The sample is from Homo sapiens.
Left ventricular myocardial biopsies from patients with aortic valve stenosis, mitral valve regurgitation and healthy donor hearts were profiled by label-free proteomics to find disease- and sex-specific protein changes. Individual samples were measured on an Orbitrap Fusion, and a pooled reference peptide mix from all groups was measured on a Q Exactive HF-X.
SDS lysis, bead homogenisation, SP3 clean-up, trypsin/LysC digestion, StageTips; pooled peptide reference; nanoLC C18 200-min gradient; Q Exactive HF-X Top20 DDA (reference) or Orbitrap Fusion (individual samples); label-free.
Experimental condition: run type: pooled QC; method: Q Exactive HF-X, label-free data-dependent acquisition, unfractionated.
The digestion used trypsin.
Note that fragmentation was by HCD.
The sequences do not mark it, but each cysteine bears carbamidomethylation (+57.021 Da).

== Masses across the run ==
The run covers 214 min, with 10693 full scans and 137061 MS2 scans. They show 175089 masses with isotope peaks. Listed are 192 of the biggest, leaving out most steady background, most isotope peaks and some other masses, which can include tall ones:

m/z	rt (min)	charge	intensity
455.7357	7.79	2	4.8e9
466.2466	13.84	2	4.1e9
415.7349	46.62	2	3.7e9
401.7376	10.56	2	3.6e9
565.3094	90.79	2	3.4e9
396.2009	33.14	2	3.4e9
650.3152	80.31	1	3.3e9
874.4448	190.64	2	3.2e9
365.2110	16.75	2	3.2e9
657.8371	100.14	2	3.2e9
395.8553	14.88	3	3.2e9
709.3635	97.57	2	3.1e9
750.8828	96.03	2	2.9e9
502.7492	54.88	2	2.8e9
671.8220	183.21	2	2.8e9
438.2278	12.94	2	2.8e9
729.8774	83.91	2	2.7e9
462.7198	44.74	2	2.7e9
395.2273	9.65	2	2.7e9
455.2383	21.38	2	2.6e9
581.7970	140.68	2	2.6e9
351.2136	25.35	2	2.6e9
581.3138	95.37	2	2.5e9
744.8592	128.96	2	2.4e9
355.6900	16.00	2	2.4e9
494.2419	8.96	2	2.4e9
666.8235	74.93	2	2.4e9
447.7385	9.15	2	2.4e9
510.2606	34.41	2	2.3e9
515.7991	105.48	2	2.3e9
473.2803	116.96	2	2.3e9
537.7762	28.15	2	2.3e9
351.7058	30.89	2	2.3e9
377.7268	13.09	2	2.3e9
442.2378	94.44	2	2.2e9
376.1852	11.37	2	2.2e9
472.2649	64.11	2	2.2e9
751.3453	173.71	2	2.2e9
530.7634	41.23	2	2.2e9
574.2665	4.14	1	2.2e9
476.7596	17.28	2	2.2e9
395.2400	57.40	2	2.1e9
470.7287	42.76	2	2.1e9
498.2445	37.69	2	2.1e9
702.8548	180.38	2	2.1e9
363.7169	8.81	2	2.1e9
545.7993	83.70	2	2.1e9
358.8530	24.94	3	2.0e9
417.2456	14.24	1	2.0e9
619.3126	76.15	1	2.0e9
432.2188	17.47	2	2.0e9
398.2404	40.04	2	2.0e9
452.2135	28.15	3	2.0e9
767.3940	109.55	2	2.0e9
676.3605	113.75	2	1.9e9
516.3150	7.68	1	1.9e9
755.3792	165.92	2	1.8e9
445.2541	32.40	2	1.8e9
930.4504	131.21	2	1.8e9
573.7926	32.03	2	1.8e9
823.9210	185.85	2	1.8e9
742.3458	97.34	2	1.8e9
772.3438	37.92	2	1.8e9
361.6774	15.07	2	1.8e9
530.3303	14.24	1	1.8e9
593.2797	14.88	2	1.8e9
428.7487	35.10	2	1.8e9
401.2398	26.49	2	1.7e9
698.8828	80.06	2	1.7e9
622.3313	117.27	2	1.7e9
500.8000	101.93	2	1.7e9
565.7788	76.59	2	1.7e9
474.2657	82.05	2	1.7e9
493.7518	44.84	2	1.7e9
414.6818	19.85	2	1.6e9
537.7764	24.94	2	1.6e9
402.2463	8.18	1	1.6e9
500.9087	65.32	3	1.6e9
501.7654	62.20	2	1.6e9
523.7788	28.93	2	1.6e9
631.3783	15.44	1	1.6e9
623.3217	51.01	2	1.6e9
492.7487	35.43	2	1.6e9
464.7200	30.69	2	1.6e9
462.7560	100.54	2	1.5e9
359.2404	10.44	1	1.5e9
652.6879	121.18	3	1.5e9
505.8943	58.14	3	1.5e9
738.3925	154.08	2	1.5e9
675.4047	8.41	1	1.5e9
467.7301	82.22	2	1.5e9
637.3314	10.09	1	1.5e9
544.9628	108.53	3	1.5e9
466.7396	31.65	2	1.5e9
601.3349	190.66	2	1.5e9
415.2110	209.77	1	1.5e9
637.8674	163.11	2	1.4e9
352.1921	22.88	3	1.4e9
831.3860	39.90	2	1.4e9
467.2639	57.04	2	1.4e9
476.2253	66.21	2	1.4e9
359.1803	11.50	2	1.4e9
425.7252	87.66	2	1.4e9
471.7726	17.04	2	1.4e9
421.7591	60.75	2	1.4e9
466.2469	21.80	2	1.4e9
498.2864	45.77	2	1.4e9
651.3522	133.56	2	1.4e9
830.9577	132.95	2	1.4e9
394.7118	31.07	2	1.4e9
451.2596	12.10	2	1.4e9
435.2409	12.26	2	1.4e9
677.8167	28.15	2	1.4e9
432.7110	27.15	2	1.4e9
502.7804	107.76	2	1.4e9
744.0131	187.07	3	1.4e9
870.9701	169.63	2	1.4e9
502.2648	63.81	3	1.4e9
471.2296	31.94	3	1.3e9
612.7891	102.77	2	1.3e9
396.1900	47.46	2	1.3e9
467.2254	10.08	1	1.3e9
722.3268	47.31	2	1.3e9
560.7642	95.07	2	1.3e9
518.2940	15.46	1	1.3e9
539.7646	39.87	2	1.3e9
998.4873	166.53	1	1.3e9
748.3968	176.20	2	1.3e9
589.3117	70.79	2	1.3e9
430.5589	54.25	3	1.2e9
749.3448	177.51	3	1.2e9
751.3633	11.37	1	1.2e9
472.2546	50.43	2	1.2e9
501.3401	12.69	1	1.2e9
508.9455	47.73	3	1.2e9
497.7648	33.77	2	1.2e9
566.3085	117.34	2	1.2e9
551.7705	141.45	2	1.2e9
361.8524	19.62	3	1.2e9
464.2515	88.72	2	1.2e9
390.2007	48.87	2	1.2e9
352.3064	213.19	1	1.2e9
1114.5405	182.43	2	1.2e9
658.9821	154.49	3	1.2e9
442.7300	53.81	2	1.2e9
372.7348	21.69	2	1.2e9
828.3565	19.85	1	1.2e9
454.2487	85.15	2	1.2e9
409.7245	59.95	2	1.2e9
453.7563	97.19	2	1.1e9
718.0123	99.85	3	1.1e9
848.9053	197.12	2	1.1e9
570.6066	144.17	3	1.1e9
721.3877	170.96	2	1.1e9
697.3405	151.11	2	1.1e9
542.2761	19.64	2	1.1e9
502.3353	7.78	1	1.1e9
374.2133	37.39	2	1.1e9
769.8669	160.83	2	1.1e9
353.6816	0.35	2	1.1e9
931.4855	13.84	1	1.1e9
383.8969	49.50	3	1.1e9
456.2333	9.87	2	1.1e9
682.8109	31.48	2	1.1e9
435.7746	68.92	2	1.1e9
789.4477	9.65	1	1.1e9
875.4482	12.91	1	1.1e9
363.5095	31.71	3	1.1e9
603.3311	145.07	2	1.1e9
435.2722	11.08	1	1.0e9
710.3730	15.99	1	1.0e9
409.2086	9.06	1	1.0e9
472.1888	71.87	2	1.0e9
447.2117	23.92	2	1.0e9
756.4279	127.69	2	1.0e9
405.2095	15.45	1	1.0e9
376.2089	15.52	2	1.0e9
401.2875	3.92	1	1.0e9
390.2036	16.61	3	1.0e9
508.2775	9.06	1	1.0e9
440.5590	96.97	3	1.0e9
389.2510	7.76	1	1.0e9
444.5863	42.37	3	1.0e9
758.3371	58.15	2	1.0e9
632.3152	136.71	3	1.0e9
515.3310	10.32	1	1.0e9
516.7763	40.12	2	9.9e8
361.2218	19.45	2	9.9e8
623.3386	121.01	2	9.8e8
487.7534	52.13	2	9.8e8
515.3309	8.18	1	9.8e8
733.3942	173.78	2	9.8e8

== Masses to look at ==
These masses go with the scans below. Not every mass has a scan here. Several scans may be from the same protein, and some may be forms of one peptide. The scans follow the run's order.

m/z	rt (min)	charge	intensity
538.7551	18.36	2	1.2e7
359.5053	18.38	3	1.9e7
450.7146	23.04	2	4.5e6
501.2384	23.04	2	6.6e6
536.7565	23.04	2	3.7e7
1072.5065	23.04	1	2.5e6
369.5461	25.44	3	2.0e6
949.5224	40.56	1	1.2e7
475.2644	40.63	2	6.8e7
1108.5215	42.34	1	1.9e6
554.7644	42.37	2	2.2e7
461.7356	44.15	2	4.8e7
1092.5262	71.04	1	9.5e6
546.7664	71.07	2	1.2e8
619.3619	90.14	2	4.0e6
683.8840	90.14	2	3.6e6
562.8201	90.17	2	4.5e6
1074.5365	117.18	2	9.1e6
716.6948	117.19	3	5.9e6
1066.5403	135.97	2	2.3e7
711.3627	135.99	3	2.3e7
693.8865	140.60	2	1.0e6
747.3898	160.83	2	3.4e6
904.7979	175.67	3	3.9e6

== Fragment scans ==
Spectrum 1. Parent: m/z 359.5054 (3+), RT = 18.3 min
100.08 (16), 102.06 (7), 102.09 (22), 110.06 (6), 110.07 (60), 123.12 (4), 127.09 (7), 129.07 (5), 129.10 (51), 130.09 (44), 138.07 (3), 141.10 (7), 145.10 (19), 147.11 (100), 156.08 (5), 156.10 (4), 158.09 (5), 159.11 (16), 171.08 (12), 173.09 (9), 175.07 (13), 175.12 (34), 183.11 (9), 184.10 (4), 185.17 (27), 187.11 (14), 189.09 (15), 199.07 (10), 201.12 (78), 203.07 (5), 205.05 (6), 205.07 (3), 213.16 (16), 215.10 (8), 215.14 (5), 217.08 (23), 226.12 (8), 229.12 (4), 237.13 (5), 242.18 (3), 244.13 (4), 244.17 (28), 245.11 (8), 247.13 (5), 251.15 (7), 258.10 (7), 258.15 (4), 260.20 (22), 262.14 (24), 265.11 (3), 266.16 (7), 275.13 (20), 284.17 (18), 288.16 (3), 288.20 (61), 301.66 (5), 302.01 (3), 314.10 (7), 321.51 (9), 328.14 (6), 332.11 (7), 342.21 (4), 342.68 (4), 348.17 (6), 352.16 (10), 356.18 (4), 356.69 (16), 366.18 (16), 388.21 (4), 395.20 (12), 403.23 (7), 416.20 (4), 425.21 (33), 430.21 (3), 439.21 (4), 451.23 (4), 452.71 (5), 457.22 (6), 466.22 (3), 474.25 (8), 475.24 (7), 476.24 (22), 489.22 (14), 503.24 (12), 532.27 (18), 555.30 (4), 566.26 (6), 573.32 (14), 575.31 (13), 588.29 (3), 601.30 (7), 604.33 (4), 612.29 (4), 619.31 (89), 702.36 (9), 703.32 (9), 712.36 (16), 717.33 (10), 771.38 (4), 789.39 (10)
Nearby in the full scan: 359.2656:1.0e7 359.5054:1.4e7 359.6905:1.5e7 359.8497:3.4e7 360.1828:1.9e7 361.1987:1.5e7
Peak labels: 147.11 y1; 284.17 y2; 474.25 y3; 573.32 y4; 702.36 y5; 789.39 y6; 395.20 y6++; 452.71 y7++; 503.24 y8++; 173.09 b2; 129.10 y1-H2O; 130.09 y1-NH3; 266.16 y2-H2O; 457.22 y3-NH3; 342.68 y5-H2O++; 771.38 y6-H2O; 145.10 a2; 314.10 DSE-H2O internal; 332.11 DSE internal; 102.06 immonium E; 110.07 immonium H
Call: ATDSEVW(kyn)HK
Posterior probability: 0.90

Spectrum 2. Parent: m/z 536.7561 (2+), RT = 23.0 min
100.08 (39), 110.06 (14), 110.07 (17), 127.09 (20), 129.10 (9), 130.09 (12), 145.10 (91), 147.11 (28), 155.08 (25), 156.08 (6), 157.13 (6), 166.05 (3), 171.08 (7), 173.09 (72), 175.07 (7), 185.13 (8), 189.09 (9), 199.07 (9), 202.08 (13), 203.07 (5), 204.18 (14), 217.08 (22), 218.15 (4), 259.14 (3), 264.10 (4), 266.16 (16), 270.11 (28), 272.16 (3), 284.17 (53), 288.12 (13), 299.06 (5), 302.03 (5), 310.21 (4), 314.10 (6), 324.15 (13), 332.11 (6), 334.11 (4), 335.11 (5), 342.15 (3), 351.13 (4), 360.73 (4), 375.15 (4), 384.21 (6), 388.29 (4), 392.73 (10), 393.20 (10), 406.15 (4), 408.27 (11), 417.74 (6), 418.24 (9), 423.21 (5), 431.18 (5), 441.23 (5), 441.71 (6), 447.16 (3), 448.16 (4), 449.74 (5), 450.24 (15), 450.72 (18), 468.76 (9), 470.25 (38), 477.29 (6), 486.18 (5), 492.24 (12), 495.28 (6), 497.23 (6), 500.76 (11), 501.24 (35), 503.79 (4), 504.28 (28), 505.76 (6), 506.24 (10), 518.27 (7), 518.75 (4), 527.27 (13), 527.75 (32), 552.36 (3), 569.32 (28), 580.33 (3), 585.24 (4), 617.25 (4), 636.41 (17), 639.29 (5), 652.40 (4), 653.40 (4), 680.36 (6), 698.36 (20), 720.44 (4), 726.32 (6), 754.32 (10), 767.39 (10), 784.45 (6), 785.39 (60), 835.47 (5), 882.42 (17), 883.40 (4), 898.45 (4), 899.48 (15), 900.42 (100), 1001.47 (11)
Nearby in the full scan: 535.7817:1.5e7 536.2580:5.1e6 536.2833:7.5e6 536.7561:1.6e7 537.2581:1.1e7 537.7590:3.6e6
Against scan 1, this peptide measures about 4.00 Da lighter. Shared peaks include scan 1's b2, y1 and y2. Shifted by that mass, divided by the ion's charge: that scan's y3 to 470.25, y4 to 569.32, y5 to 698.36, y6 to 785.39, y6++ to 393.20.
Peak labels: 147.11 y1; 284.17 y2; 470.25 y3; 569.32 y4; 698.36 y5; 785.39 y6; 393.20 y6++; 900.42 y7; 450.72 y7++; 1001.47 y8; 501.24 y8++; 173.09 b2; 288.12 b3; 375.15 b4; 129.10 y1-H2O; 130.09 y1-NH3; 266.16 y2-H2O; 767.39 y6-H2O; 882.42 y7-H2O; 883.40 y7-NH3; 441.71 y7-H2O++; 492.24 y8-H2O++; 155.08 b2-H2O; 270.11 b3-H2O; 486.18 b5-H2O; 145.10 a2; 527.75 p-H2O++; 175.07 DS-CO internal; 189.09 TD-CO internal; 199.07 TD-H2O internal; 203.07 DS internal; 217.08 TD internal; 314.10 DSE-H2O internal; 324.15 WH internal; 332.11 DSE internal; 423.21 VWH internal; 431.18 DSEV internal; 110.07 immonium H
Call: ATDSEVWHK
Posterior probability: 0.99

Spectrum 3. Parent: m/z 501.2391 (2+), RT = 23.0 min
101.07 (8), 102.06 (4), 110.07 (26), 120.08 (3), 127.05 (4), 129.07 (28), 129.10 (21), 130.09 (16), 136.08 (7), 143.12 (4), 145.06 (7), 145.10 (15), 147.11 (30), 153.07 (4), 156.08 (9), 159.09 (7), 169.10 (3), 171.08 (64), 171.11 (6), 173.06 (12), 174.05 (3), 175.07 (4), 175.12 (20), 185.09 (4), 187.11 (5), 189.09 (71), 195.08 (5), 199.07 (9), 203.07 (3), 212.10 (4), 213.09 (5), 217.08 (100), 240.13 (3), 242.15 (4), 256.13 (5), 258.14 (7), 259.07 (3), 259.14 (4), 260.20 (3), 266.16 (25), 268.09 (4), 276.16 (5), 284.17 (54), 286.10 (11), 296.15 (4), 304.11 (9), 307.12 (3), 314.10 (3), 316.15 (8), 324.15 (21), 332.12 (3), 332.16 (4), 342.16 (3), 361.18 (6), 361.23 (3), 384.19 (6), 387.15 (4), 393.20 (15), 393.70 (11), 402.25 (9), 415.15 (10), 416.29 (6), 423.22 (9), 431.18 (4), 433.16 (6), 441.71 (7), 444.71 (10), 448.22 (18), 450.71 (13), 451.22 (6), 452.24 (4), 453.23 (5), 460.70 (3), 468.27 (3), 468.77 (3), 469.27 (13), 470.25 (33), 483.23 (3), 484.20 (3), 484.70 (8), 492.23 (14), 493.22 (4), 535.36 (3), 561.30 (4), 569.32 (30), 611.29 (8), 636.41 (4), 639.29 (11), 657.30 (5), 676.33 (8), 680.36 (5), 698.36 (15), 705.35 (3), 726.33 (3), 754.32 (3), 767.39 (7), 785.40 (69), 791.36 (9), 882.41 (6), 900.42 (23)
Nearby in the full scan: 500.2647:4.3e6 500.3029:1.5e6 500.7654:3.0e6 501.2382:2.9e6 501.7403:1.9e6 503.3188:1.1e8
Relative to scan 2, the neutral mass is about 71.03 Da lighter. The two peak together, so the shorter may have broken off the longer in the ion source. The peaks in common include that scan's y2, y3, y4, y5, y6, y6++, y7 and y7++. Shifted by that mass: scan 2's b3 to 217.08 (b2 here), b4 to 304.11 (b3 here).
Peak labels: 147.11 y1; 284.17 y2; 470.25 y3; 569.32 y4; 698.36 y5; 785.40 y6; 393.20 y6++; 900.42 y7; 450.71 y7++; 217.08 b2; 304.11 b3; 433.16 b4; 129.10 y1-H2O; 130.09 y1-NH3; 266.16 y2-H2O; 452.24 y3-H2O; 453.23 y3-NH3; 680.36 y5-H2O; 767.39 y6-H2O; 384.19 y6-H2O++; 882.41 y7-H2O; 441.71 y7-H2O++; 199.07 b2-H2O; 286.10 b3-H2O; 415.15 b4-H2O; 189.09 a2; 492.23 p-H2O++; 175.07 DS-CO internal; 203.07 DS internal; 296.15 WH-CO internal; 316.15 SEV internal; 324.15 WH internal; 423.22 VWH internal; 431.18 DSEV internal; 102.06 immonium E; 110.07 immonium H; 159.09 immonium W
Call: TDSEVWHK
Posterior probability: 0.99

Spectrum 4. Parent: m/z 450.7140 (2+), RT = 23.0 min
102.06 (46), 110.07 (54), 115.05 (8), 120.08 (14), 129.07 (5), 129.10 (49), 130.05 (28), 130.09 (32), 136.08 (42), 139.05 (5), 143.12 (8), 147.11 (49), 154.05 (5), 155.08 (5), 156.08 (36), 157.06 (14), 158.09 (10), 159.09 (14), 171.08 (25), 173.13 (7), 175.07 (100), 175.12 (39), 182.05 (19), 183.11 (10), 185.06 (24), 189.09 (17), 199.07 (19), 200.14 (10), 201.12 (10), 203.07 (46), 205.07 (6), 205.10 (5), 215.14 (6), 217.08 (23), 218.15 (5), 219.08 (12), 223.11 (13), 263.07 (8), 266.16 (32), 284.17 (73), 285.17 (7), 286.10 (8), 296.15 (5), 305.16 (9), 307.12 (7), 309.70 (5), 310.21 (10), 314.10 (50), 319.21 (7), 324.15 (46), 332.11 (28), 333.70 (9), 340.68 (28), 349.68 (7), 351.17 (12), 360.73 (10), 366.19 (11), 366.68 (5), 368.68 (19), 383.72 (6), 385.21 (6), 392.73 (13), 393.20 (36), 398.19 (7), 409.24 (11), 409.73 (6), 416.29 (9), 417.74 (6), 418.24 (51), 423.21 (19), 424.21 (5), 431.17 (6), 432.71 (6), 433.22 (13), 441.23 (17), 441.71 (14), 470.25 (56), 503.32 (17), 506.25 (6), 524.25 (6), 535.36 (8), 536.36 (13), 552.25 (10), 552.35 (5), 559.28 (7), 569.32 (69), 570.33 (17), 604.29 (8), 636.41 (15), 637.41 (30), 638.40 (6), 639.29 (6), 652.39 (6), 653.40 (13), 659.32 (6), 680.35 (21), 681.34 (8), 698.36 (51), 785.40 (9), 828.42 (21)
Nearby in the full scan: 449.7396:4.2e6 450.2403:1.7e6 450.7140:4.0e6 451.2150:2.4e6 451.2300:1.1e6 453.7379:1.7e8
Against scan 3, the neutral mass is about 101.05 Da lighter. The two peak together, so the shorter may have broken off the longer in the ion source. The peaks in common include that scan's y1, y2, y3, y4, y5, y6 and y6++. Moved by the same mass: that scan's b3 to 203.07 (b2 here), b4 to 332.11 (b3 here).
Peak labels: 147.11 y1; 284.17 y2; 470.25 y3; 569.32 y4; 285.17 y4++; 698.36 y5; 349.68 y5++; 785.40 y6; 393.20 y6++; 203.07 b2; 332.11 b3; 431.17 b4; 129.10 y1-H2O; 130.09 y1-NH3; 266.16 y2-H2O; 680.35 y5-H2O; 681.34 y5-NH3; 340.68 y5-H2O++; 185.06 b2-H2O; 314.10 b3-H2O; 175.07 a2; 441.71 p-H2O++; 189.09 SE-CO internal; 199.07 SE-H2O internal; 217.08 SE internal; 324.15 WH internal; 423.21 VWH internal; 102.06 immonium E; 110.07 immonium H; 159.09 immonium W
Call: DSEVWHK
Posterior probability: 0.99

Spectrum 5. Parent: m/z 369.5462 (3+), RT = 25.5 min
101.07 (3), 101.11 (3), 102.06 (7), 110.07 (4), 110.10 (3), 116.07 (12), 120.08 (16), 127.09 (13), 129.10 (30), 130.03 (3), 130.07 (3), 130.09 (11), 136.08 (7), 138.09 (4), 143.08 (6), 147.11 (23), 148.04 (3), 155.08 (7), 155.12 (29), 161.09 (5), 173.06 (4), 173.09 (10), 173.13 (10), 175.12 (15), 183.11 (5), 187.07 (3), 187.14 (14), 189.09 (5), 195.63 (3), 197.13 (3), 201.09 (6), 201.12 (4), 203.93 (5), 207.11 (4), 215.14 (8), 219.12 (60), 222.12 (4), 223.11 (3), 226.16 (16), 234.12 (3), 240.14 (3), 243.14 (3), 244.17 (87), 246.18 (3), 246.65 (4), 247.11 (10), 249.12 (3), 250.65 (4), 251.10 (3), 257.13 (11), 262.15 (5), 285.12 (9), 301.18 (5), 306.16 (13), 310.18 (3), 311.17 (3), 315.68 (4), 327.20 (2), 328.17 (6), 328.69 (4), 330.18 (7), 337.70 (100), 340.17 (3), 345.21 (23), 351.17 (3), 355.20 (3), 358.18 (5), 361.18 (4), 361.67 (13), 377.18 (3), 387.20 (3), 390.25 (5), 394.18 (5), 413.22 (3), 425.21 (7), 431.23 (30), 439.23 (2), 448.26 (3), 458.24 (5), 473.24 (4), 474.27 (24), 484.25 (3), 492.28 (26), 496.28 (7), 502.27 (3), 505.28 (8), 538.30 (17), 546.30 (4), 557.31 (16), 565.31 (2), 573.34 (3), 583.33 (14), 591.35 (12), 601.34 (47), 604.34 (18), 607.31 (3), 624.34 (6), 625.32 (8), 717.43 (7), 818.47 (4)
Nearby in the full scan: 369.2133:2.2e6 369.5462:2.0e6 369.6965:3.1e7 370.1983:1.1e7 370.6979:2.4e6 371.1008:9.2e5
Peak labels: 175.12 y1; 390.25 y3; 195.63 y3++; 505.28 y4; 604.34 y5; 717.43 y6; 818.47 y7; 189.09 b2; 161.09 a2; 101.11 immonium K
Call: STVTIVDSKR via the M+1 peak
Posterior probability: 0.85

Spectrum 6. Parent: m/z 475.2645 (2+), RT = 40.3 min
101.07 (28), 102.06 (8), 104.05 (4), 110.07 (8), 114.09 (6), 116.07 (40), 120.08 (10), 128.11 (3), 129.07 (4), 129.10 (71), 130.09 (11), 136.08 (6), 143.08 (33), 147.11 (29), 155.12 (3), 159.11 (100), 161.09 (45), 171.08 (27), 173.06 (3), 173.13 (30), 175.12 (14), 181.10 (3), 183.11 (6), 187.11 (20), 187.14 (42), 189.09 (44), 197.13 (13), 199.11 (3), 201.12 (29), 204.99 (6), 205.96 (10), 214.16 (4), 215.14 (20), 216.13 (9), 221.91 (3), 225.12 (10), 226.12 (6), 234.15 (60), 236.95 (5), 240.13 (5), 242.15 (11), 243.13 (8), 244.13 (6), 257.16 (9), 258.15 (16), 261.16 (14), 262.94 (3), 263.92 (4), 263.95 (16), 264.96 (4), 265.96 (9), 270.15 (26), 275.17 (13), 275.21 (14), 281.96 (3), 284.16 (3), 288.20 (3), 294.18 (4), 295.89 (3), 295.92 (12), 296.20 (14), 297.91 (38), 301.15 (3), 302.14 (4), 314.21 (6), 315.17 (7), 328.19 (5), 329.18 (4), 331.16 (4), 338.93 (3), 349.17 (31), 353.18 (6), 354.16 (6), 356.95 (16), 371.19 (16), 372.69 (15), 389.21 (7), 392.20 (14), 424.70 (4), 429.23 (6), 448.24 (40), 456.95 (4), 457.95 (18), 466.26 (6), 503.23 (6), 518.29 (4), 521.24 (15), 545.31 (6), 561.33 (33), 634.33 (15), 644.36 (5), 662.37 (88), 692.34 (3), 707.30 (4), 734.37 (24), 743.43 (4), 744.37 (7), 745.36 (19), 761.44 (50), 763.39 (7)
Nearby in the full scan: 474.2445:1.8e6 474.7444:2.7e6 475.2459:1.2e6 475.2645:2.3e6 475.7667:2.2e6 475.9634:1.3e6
Peak labels: 147.11 y1; 234.15 y2; 349.17 y3; 448.24 y4; 561.33 y5; 662.37 y6; 761.44 y7; 189.09 b2; 389.21 b4; 129.10 y1-H2O; 130.09 y1-NH3; 216.13 y2-H2O; 331.16 y3-H2O; 644.36 y6-H2O; 743.43 y7-H2O; 171.08 b2-H2O; 270.15 b3-H2O; 371.19 b4-H2O; 161.09 a2; 466.26 p-H2O++; 296.20 VTI-H2O internal; 302.14 VDS internal; 314.21 VTI internal; 328.19 IVD internal; 429.23 TIVD internal
Call: STVTIVDSK
Posterior probability: 0.99

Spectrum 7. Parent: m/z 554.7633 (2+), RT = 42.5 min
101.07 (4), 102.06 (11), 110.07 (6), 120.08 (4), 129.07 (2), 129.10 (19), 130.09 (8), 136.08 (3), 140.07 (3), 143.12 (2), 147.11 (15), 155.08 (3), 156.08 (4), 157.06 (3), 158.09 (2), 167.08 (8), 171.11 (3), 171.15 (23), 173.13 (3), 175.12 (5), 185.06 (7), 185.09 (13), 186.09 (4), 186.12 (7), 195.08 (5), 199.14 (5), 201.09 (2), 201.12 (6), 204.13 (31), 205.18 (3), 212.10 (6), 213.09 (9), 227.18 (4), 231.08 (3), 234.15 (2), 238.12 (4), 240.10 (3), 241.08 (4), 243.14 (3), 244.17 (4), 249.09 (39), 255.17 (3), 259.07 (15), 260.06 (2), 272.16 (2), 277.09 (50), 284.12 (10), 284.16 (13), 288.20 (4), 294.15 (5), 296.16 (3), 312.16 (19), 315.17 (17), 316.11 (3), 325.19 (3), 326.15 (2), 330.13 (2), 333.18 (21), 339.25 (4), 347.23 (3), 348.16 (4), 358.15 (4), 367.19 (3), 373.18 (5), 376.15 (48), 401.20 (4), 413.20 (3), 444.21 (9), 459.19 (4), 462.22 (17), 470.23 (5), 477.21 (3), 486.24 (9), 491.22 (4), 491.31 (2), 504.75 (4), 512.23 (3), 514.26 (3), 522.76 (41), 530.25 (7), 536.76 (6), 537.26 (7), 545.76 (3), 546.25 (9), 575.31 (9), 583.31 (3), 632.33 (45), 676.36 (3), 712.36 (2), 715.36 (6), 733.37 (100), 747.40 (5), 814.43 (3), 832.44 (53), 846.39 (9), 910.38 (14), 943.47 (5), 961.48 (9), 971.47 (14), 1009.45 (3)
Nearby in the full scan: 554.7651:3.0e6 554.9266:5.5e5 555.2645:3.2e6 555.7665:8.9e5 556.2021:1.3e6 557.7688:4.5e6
Peak labels: 147.11 y1; 204.13 y2; 333.18 y3; 462.22 y4; 575.31 y5; 632.33 y6; 733.37 y7; 367.19 y7++; 832.44 y8; 961.48 y9; 277.09 b2; 376.15 b3; 477.21 b4; 129.10 y1-H2O; 130.09 y1-NH3; 186.12 y2-H2O; 315.17 y3-H2O; 444.21 y4-H2O; 715.36 y7-H2O; 814.43 y8-H2O; 943.47 y9-H2O; 213.09 b2-CH4SO; 259.07 b2-H2O; 312.16 b3-CH4SO; 358.15 b3-H2O; 413.20 b4-CH4SO; 459.19 b4-H2O; 583.31 b6-CH4SO; 249.09 a2; 348.16 a3; 522.76 p-CH4SO++; 545.76 p-H2O++; 546.25 p-NH3++; 143.12 GL-CO internal; 171.11 GL internal; 173.13 VT-CO internal; 201.12 VT internal; 243.14 LE internal; 272.16 TGL internal; 316.11 EEG internal; 401.20 TGLE internal; 102.06 immonium E
Call: M(ox)EVTGLEEGK
Posterior probability: 0.99

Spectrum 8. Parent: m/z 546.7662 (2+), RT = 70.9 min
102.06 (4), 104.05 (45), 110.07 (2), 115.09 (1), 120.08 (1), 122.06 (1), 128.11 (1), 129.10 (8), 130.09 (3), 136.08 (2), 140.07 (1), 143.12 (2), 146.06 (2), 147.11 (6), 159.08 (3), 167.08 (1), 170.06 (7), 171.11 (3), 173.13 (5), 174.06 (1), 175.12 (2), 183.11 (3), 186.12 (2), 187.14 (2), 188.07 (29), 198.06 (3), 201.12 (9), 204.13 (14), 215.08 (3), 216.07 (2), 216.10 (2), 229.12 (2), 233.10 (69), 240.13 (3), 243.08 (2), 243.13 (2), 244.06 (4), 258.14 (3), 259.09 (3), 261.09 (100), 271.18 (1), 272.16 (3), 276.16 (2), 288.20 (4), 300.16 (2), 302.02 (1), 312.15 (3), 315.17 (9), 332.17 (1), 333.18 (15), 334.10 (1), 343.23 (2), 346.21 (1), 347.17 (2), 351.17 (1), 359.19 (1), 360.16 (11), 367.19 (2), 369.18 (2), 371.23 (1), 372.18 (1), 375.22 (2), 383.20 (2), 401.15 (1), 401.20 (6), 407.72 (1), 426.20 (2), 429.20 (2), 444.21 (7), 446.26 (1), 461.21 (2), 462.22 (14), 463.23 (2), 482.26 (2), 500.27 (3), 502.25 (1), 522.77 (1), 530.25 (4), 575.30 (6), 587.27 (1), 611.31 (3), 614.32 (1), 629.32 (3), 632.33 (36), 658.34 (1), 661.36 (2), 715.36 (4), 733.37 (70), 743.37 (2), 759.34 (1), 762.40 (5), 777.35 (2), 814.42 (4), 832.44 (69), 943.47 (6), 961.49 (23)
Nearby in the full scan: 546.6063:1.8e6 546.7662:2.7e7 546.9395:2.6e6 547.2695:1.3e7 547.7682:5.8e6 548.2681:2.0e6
Relative to scan 7, the neutral mass is about 15.99 Da lighter. Shared peaks include scan 7's y3, y4, y5, y6, y7, y7++, y8 and y9. Shifted by that mass: scan 7's b2 to 261.09, b3 to 360.16, b4 to 461.21.
Peak labels: 147.11 y1; 204.13 y2; 333.18 y3; 462.22 y4; 575.30 y5; 632.33 y6; 733.37 y7; 367.19 y7++; 832.44 y8; 961.49 y9; 261.09 b2; 360.16 b3; 461.21 b4; 129.10 y1-H2O; 130.09 y1-NH3; 186.12 y2-H2O; 315.17 y3-H2O; 444.21 y4-H2O; 614.32 y6-H2O; 715.36 y7-H2O; 407.72 y8-H2O++; 943.47 y9-H2O; 243.08 b2-H2O; 233.10 a2; 332.17 a3; 143.12 GL-CO internal; 159.08 TG internal; 171.11 GL internal; 173.13 VT-CO internal; 183.11 VT-H2O internal; 201.12 VT internal; 229.12 EV internal; 240.13 VTG-H2O internal; 243.13 LE internal; 258.14 VTG internal; 259.09 EE internal; 272.16 TGL internal; 300.16 GLE internal; 371.23 VTGL internal; 372.18 LEE internal; 401.20 TGLE internal; 429.20 GLEE internal; 102.06 immonium E; 104.05 immonium M
Call: MEVTGLEEGK
Posterior probability: 0.99

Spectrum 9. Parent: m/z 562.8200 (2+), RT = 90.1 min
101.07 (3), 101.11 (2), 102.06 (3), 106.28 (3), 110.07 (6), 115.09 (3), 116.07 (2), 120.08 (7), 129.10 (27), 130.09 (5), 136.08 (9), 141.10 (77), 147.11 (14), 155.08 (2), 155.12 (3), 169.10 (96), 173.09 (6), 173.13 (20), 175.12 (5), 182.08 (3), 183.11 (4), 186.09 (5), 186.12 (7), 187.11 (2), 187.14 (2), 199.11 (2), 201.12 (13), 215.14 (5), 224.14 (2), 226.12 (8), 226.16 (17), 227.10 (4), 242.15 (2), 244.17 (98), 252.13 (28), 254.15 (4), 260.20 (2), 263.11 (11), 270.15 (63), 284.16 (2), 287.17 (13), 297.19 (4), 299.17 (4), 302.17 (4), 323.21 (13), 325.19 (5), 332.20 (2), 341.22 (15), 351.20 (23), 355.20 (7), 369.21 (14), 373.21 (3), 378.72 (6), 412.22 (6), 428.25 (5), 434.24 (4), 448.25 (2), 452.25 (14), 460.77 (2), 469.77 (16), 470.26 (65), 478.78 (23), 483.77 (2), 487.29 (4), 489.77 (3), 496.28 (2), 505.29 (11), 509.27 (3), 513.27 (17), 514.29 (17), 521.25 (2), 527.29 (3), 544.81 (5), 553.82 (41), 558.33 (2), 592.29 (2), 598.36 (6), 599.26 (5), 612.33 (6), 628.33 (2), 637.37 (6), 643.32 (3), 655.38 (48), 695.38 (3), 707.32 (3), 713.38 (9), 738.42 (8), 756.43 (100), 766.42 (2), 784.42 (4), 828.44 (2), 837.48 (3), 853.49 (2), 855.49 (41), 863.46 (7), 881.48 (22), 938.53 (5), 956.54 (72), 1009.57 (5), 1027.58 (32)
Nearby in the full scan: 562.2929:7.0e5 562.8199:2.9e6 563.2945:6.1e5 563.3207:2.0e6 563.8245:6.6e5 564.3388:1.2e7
Peak labels: 147.11 y1; 244.17 y2; 373.21 y3; 598.36 y5; 756.43 y7; 378.72 y7++; 855.49 y8; 428.25 y8++; 956.54 y9; 478.78 y9++; 1027.58 y10; 514.29 y10++; 169.10 b2; 270.15 b3; 369.21 b4; 470.26 b5; 527.29 b6; 655.38 b7; 881.48 b9; 489.77 b10++; 129.10 y1-H2O; 130.09 y1-NH3; 226.16 y2-H2O; 355.20 y3-H2O; 738.42 y7-H2O; 837.48 y8-H2O; 938.53 y9-H2O; 469.77 y9-H2O++; 1009.57 y10-H2O; 505.29 y10-H2O++; 252.13 b3-H2O; 351.20 b4-H2O; 452.25 b5-H2O; 509.27 b6-H2O; 637.37 b7-H2O; 863.46 b9-H2O; 141.10 a2; 242.15 a3; 341.22 a4; 553.82 p-H2O++; 155.08 AT-H2O internal; 173.09 AT internal; 173.13 TV-CO internal; 183.11 TV-H2O internal; 186.12 GK internal; 199.11 PE-CO internal; 201.12 TV internal; 227.10 PE internal; 284.16 TVT-H2O internal; 287.17 TGK internal; 302.17 TVT internal; 412.22 GKPE internal; 101.11 immonium K; 102.06 immonium E
Call: PATVTGKPEPK
Posterior probability: 0.99

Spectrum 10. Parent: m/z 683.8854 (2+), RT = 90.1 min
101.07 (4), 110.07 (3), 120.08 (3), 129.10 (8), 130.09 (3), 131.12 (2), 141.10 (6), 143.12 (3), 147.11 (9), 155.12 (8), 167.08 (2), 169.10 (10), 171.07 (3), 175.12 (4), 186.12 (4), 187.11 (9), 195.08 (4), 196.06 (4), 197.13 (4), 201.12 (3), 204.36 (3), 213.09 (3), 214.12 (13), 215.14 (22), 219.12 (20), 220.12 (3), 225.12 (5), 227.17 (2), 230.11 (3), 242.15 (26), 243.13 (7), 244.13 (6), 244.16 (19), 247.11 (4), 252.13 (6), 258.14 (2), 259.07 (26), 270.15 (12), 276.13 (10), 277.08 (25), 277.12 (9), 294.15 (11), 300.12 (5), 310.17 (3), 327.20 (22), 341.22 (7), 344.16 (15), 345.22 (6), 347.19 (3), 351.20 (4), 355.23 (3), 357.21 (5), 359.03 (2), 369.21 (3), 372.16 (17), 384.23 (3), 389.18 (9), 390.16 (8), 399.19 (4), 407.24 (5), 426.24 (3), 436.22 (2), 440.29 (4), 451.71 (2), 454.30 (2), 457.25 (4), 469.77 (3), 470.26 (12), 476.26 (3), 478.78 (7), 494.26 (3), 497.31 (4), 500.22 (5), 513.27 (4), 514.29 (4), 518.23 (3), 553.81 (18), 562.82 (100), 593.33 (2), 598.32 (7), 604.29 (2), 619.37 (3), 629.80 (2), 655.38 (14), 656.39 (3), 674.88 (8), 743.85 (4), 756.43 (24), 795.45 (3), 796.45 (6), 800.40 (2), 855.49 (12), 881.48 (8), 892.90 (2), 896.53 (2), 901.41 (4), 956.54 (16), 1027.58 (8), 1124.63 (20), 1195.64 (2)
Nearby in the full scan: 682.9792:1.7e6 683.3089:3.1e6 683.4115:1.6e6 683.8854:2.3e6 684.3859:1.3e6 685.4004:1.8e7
Against scan 9, this peptide measures about 242.13 Da heavier. The two peak together, so the shorter may have broken off the longer in the ion source. The peaks in common include that scan's y1, y2, y7, y8, y9, y9++, y10 and y10++.
Peak labels: 147.11 y1; 244.16 y2; 470.26 y4; 655.38 y6; 756.43 y7; 855.49 y8; 956.54 y9; 478.78 y9++; 1027.58 y10; 514.29 y10++; 1124.63 y11; 562.82 y11++; 243.13 b2; 129.10 y1-H2O; 130.09 y1-NH3; 469.77 y9-H2O++; 553.81 y11-H2O++; 225.12 b2-H2O; 494.26 b5-H2O; 593.33 b6-H2O; 215.14 a2; 674.88 p-H2O++; 141.10 PA-CO internal; 169.10 PA internal; 186.12 GK internal; 201.12 TV internal; 252.13 PAT-H2O internal; 258.14 VTG internal; 270.15 PAT internal; 369.21 PATV internal; 384.23 TGKP internal
Call: ELPATVTGKPEPK
Posterior probability: 0.99

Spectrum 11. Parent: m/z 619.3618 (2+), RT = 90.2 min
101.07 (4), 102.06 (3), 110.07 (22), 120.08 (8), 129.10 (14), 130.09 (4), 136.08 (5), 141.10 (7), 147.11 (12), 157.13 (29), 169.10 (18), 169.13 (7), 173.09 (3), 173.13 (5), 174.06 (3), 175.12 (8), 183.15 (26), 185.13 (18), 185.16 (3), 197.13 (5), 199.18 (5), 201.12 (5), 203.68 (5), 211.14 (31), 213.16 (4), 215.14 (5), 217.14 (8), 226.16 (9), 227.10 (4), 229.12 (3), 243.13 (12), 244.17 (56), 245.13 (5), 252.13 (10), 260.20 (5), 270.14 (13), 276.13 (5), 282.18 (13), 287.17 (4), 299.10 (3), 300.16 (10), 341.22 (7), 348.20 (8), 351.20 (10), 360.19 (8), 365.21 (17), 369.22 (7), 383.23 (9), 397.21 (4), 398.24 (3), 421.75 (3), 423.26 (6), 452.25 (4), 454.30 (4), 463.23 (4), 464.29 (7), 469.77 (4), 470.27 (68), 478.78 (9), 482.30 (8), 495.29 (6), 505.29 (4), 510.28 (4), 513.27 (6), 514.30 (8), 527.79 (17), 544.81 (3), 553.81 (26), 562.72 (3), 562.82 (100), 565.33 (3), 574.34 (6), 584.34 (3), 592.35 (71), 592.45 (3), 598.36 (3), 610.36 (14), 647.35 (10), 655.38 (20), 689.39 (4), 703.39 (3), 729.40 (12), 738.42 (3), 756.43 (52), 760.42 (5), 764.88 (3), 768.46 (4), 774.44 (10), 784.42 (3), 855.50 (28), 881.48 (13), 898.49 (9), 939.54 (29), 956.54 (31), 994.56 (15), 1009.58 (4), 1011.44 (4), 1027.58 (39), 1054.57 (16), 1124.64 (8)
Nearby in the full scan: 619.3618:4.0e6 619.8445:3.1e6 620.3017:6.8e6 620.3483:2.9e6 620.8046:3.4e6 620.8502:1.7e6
Relative to scan 9, this peptide measures about 113.08 Da heavier. The two peak together, so the shorter may have broken off the longer in the ion source. Shared peaks include that scan's y2, y5, y7, y8, y9, y9++, y10 and y10++. Moved by the same mass: scan 9's b2 to 282.18 (b3 here), b3 to 383.23 (b4 here), b4 to 482.30 (b5 here), b7 to 768.46 (b8 here), b9 to 994.56 (b10 here).
Peak labels: 147.11 y1; 244.17 y2; 598.36 y5; 655.38 y6; 756.43 y7; 855.50 y8; 956.54 y9; 478.78 y9++; 1027.58 y10; 514.30 y10++; 1124.64 y11; 562.82 y11++; 211.14 b2; 282.18 b3; 383.23 b4; 482.30 b5; 768.46 b8; 994.56 b10; 129.10 y1-H2O; 130.09 y1-NH3; 226.16 y2-H2O; 452.25 y4-H2O; 738.42 y7-H2O; 469.77 y9-H2O++; 1009.58 y10-H2O; 505.29 y10-H2O++; 553.81 y11-H2O++; 565.33 b6-H2O; 183.15 a2; 454.30 a5; 610.36 p-H2O++; 141.10 PA-CO internal; 169.10 PA internal; 173.09 AT internal; 173.13 TV-CO internal; 201.12 TV internal; 227.10 PE internal; 252.13 PAT-H2O internal; 270.14 PAT internal; 287.17 TGK internal; 369.22 PATV internal; 102.06 immonium E
Call: LPATVTGKPEPK
Posterior probability: 0.99

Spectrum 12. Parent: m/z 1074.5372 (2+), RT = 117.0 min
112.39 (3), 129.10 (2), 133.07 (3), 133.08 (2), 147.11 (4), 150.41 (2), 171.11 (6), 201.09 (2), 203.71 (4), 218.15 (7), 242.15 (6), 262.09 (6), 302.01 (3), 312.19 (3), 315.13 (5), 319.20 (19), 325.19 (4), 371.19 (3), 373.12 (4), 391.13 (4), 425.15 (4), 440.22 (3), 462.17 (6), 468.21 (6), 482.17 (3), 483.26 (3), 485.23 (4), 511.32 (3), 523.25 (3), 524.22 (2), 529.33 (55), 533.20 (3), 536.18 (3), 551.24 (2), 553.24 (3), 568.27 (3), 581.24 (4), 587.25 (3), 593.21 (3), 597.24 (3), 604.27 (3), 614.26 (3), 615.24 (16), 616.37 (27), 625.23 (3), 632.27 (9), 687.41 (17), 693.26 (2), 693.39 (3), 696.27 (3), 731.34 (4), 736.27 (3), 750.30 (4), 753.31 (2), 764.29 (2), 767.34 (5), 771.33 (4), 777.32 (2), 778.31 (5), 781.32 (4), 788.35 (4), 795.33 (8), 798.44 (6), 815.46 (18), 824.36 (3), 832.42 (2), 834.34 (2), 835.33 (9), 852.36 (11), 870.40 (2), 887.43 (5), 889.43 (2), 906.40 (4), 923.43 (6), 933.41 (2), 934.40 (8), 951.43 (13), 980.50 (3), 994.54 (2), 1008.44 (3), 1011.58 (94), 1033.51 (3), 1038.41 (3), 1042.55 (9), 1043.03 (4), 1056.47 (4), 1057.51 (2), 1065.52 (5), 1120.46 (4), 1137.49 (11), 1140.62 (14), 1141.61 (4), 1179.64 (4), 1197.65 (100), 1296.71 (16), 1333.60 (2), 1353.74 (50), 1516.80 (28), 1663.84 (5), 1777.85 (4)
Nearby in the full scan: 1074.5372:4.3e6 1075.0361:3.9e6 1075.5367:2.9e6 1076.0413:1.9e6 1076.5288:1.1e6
Peak labels: 147.11 y1; 218.15 y2; 319.20 y3; 529.33 y5; 616.37 y6; 687.41 y7; 815.46 y8; 1011.58 y10; 1140.62 y11; 1197.65 y12; 1296.71 y13; 1353.74 y14; 1516.80 y15; 1663.84 y16; 832.42 y16++; 171.11 b2; 242.15 b3; 371.19 b4; 485.23 b5; 632.27 b6; 795.33 b7; 852.36 b8; 951.43 b9; 1008.44 b10; 1137.49 b11; 1333.60 b13; 129.10 y1-H2O; 511.32 y5-H2O; 798.44 y8-NH3; 1179.64 y12-H2O; 468.21 b5-NH3; 568.27 b6-CH4SO; 614.26 b6-H2O; 615.24 b6-NH3; 731.34 b7-CH4SO; 777.32 b7-H2O; 778.31 b7-NH3; 788.35 b8-CH4SO; 835.33 b8-NH3; 887.43 b9-CH4SO; 933.41 b9-H2O; 934.40 b9-NH3; 1120.46 b11-NH3; 767.34 a7; 824.36 a8; 923.43 a9; 201.09 AE internal; 262.09 NM(ox) internal; 312.19 PIT internal; 315.13 AEN internal; 325.19 PVQ internal; 373.12 ENM(ox)-H2O internal; 391.13 ENM(ox) internal; 425.15 NM(ox)Y internal; 462.17 AENM(ox) internal; 482.17 NM(ox)YG internal; 483.26 PVQAS internal
Call: VAAENM(ox)YGVGEPVQASPITAK
Posterior probability: 0.99

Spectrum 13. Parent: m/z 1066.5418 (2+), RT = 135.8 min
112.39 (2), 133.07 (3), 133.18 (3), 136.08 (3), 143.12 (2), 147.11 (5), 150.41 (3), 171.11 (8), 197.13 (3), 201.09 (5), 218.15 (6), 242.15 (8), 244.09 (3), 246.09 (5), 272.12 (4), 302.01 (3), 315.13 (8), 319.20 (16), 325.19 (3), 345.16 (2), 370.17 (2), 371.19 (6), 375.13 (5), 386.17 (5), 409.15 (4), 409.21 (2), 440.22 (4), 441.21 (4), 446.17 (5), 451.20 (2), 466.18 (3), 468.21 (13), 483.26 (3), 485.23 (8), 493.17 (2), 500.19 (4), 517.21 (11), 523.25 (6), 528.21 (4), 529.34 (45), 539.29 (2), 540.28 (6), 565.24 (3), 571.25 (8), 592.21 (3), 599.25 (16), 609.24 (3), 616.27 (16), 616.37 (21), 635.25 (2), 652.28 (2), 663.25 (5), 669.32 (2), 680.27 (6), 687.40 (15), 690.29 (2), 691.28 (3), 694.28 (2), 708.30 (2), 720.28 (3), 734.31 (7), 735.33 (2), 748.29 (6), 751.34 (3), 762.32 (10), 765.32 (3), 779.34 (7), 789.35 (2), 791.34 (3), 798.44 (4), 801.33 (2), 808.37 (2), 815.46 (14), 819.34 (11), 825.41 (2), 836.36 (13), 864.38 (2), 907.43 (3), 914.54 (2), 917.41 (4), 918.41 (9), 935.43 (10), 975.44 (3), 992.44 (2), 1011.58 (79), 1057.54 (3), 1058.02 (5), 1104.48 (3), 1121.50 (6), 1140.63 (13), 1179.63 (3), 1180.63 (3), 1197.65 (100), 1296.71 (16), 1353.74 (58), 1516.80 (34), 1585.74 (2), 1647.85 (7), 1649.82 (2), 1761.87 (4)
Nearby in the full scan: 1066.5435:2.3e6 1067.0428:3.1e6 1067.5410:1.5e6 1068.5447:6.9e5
Against scan 12, the neutral mass is about 15.99 Da lighter. Recurring here: that scan's y7, y8, y10, y11, y12, y13, y14 and y15. Shifted by that mass: that scan's b6 to 616.27, b7 to 779.34, b8 to 836.36, b9 to 935.43, b11 to 1121.50.
Peak labels: 147.11 y1; 218.15 y2; 319.20 y3; 529.34 y5; 616.37 y6; 687.40 y7; 815.46 y8; 914.54 y9; 1011.58 y10; 1140.63 y11; 1197.65 y12; 1296.71 y13; 1353.74 y14; 1516.80 y15; 1647.85 y16; 1761.87 y17; 171.11 b2; 242.15 b3; 371.19 b4; 485.23 b5; 616.27 b6; 779.34 b7; 836.36 b8; 935.43 b9; 1121.50 b11; 798.44 y8-NH3; 1179.63 y12-H2O; 1180.63 y12-NH3; 468.21 b5-NH3; 599.25 b6-NH3; 762.32 b7-NH3; 819.34 b8-NH3; 917.41 b9-H2O; 918.41 b9-NH3; 1104.48 b11-NH3; 1585.74 b16-H2O; 143.12 a2; 751.34 a7; 808.37 a8; 907.43 a9; 1057.54 p-H2O++; 1058.02 p-NH3++; 197.13 PV internal; 201.09 AE internal; 244.09 EN internal; 246.09 NM internal; 272.12 AAE internal; 315.13 AEN internal; 325.19 PVQ internal; 375.13 ENM internal; 386.17 AAEN internal; 409.15 NMY internal; 446.17 AENM internal; 451.20 MYGV internal; 466.18 NMYG internal; 483.26 PVQAS internal; 136.08 immonium Y
Call: VAAENMYGVGEPVQASPITAK
Posterior probability: 0.99

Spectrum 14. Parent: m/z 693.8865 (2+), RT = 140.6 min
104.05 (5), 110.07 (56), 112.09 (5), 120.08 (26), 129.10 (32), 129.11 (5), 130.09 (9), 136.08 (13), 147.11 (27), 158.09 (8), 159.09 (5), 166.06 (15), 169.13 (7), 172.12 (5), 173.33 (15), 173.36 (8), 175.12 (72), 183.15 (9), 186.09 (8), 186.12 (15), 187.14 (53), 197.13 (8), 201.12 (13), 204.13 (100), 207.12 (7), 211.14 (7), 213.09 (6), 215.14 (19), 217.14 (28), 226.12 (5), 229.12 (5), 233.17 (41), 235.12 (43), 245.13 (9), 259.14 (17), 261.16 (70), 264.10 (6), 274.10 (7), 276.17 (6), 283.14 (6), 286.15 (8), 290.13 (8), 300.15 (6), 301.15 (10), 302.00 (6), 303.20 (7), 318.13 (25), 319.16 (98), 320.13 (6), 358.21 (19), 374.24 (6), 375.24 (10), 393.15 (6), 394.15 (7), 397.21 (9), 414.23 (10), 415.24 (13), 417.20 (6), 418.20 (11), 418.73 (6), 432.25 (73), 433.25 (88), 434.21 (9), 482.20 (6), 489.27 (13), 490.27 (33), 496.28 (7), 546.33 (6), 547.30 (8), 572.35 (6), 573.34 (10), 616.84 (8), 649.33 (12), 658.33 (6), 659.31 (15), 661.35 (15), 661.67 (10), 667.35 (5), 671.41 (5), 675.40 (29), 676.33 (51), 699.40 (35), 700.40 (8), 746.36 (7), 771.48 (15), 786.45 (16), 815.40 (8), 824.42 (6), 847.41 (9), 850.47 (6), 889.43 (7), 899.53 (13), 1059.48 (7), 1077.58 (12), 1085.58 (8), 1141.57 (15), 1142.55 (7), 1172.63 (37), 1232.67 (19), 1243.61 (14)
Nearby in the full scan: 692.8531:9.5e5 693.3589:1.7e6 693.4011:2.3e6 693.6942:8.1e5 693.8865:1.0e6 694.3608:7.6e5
Peak labels: 175.12 y1; 572.35 y5; 671.41 y6; 786.45 y7; 899.53 y8; 1172.63 y11; 215.14 b2; 158.09 y1-NH3; 197.13 b2-H2O; 187.14 a2; 112.09 immonium R-NH3; 129.11 immonium R
Call: TISGEIDVNVIAR
Posterior probability: 0.90

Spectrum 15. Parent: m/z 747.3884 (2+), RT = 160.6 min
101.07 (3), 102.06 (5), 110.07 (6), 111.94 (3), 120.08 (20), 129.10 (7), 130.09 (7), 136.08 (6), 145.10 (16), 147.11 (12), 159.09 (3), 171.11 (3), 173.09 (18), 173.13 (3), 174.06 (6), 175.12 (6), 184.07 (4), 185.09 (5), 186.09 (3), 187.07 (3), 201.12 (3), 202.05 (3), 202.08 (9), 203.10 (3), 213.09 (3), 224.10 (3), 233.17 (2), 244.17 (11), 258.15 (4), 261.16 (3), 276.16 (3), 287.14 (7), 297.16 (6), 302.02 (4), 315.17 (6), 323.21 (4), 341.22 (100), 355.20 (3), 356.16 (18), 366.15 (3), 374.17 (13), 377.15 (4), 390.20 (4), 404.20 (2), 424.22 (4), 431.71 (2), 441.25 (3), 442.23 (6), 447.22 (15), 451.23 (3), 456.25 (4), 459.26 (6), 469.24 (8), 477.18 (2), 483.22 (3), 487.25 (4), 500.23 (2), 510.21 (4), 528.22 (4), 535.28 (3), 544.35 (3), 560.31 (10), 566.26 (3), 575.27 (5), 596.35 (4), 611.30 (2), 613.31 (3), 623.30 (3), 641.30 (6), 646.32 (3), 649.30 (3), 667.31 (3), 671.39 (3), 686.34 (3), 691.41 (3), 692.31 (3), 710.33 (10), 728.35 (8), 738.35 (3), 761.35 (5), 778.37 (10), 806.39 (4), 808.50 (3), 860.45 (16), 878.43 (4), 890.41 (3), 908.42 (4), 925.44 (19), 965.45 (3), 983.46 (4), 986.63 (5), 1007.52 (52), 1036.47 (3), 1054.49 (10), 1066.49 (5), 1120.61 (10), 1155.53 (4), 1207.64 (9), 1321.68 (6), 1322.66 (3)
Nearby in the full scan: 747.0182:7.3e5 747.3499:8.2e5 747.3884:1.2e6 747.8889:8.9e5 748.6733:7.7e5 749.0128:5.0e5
Peak labels: 147.11 y1; 244.17 y2; 341.22 y3; 456.25 y4; 646.32 y5; 860.45 y7; 1007.52 y8; 1120.61 y9; 1207.64 y10; 1321.68 y11; 173.09 b2; 287.14 b3; 374.17 b4; 487.25 b5; 129.10 y1-H2O; 130.09 y1-NH3; 323.21 y3-H2O; 356.16 b4-H2O; 469.24 b5-H2O; 145.10 a2; 459.26 a5; 173.13 SI-CO internal; 184.07 NS-H2O internal; 185.09 DP-CO internal; 186.09 AN internal; 201.12 SI internal; 202.08 NS internal; 213.09 DP internal; 233.17 IF-CO internal; 261.16 IF internal; 297.16 NSI-H2O internal; 315.17 NSI internal; 120.08 immonium F; 159.09 immonium W
Call: TANSIFLTW(kyn)DPPK
Posterior probability: 0.90

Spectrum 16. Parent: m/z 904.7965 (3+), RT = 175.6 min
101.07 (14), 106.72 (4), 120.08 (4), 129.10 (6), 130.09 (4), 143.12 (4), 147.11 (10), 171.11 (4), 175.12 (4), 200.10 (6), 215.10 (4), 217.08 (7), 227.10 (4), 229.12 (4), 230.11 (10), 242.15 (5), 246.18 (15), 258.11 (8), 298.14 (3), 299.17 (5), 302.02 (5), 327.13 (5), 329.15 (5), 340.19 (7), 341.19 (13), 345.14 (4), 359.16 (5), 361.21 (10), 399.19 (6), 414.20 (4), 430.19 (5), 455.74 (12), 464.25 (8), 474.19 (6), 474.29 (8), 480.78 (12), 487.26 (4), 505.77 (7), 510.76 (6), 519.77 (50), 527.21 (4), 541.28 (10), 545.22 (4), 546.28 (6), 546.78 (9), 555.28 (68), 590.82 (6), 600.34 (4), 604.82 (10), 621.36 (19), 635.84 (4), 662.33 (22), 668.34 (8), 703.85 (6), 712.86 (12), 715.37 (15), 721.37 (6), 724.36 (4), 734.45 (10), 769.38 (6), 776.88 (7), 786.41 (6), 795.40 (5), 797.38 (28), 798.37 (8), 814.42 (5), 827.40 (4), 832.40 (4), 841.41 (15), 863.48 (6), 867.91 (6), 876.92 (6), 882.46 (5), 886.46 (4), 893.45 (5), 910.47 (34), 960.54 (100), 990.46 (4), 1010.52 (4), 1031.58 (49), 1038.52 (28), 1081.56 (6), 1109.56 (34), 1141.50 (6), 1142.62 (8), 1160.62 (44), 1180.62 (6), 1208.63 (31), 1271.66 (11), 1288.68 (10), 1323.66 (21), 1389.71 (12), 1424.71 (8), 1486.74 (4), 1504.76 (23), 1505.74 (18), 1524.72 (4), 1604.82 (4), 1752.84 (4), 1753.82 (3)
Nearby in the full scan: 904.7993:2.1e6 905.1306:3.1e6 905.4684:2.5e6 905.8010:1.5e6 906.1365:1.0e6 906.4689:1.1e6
Peak labels: 147.11 y1; 246.18 y2; 361.21 y3; 474.29 y4; 621.36 y5; 734.45 y6; 960.54 y8; 480.78 y8++; 1031.58 y9; 1160.62 y10; 1288.68 y11; 1504.76 y13; 341.19 b3; 668.34 b6; 797.38 b7; 399.19 b7++; 910.47 b8; 455.74 b8++; 1038.52 b9; 519.77 b9++; 1109.56 b10; 555.28 b10++; 1208.63 b11; 604.82 b11++; 1323.66 b12; 662.33 b12++; 1424.71 b13; 712.86 b13++; 776.88 b14++; 841.41 b15++; 1752.84 b16; 876.92 b16++; 129.10 y1-H2O; 130.09 y1-NH3; 1142.62 y10-H2O; 1271.66 y11-NH3; 635.84 y11-H2O++; 1486.74 y13-H2O; 893.45 b8-NH3; 510.76 b9-H2O++; 546.28 b10-H2O++; 546.78 b10-NH3++; 703.85 b13-H2O++; 832.40 b15-H2O++; 867.91 b16-H2O++; 1081.56 a10; 143.12 AV-CO internal; 171.11 AV internal; 200.10 QA internal; 215.10 VD internal; 217.08 DT internal; 227.10 PE internal; 229.12 LD internal; 230.11 TQ internal; 242.15 IQ internal; 258.11 QE internal; 298.14 EAP internal; 299.17 QAV internal; 327.13 DTQ-H2O internal; 329.15 QEA internal; 340.19 PEI internal; 345.14 DTQ internal; 359.16 TQE internal; 414.20 QAVD internal; 430.19 TQEA internal; 474.19 DTQE internal; 487.26 PEIF internal; 600.34 PEIFL internal; 715.37 PEIFLD internal; 101.07 immonium Q; 120.08 immonium F
Call: PSRPTEEIQAVDTQEAPEIFLDVK
Posterior probability: 0.99

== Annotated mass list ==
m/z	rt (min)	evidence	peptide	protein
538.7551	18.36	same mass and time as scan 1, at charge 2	ATDSEVW(kyn)HK	TTN
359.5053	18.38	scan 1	ATDSEVW(kyn)HK	TTN
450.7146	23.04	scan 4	DSEVWHK	TTN
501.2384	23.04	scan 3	TDSEVWHK	TTN
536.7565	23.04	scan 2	ATDSEVWHK	TTN
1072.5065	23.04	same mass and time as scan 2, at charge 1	ATDSEVWHK	TTN
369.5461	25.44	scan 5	STVTIVDSKR via the M+1 peak	TTN
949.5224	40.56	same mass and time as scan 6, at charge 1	STVTIVDSK	TTN
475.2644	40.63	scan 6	STVTIVDSK	TTN
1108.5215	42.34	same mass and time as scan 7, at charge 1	M(ox)EVTGLEEGK	TTN
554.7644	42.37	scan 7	M(ox)EVTGLEEGK	TTN
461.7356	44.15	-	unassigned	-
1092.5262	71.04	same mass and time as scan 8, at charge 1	MEVTGLEEGK	TTN
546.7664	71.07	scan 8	MEVTGLEEGK	TTN
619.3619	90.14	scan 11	LPATVTGKPEPK	TTN
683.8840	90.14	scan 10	ELPATVTGKPEPK	TTN
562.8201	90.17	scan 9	PATVTGKPEPK	TTN
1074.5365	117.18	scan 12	VAAENM(ox)YGVGEPVQASPITAK	TTN
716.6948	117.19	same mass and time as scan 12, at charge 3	VAAENM(ox)YGVGEPVQASPITAK	TTN
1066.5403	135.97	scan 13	VAAENMYGVGEPVQASPITAK	TTN
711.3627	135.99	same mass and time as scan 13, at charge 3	VAAENMYGVGEPVQASPITAK	TTN
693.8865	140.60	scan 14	TISGEIDVNVIAR	TTN
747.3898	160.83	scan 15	TANSIFLTW(kyn)DPPK	TTN
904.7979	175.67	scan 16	PSRPTEEIQAVDTQEAPEIFLDVK	TTN

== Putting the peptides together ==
- Scans 1, 2, 3, 4, 5, 6, 7, 8, 9, 10, 11, 12, 13, 14, 15 and 16: 13 peptides of Titin (TTN, Q8WZ42). These scans cover residues 14402-14414, 14527-14539, 14573-14582, 14599-14622, 14636-14648, 14673-14682, 14751-14759 and 14784-14804 of its 34350 residues.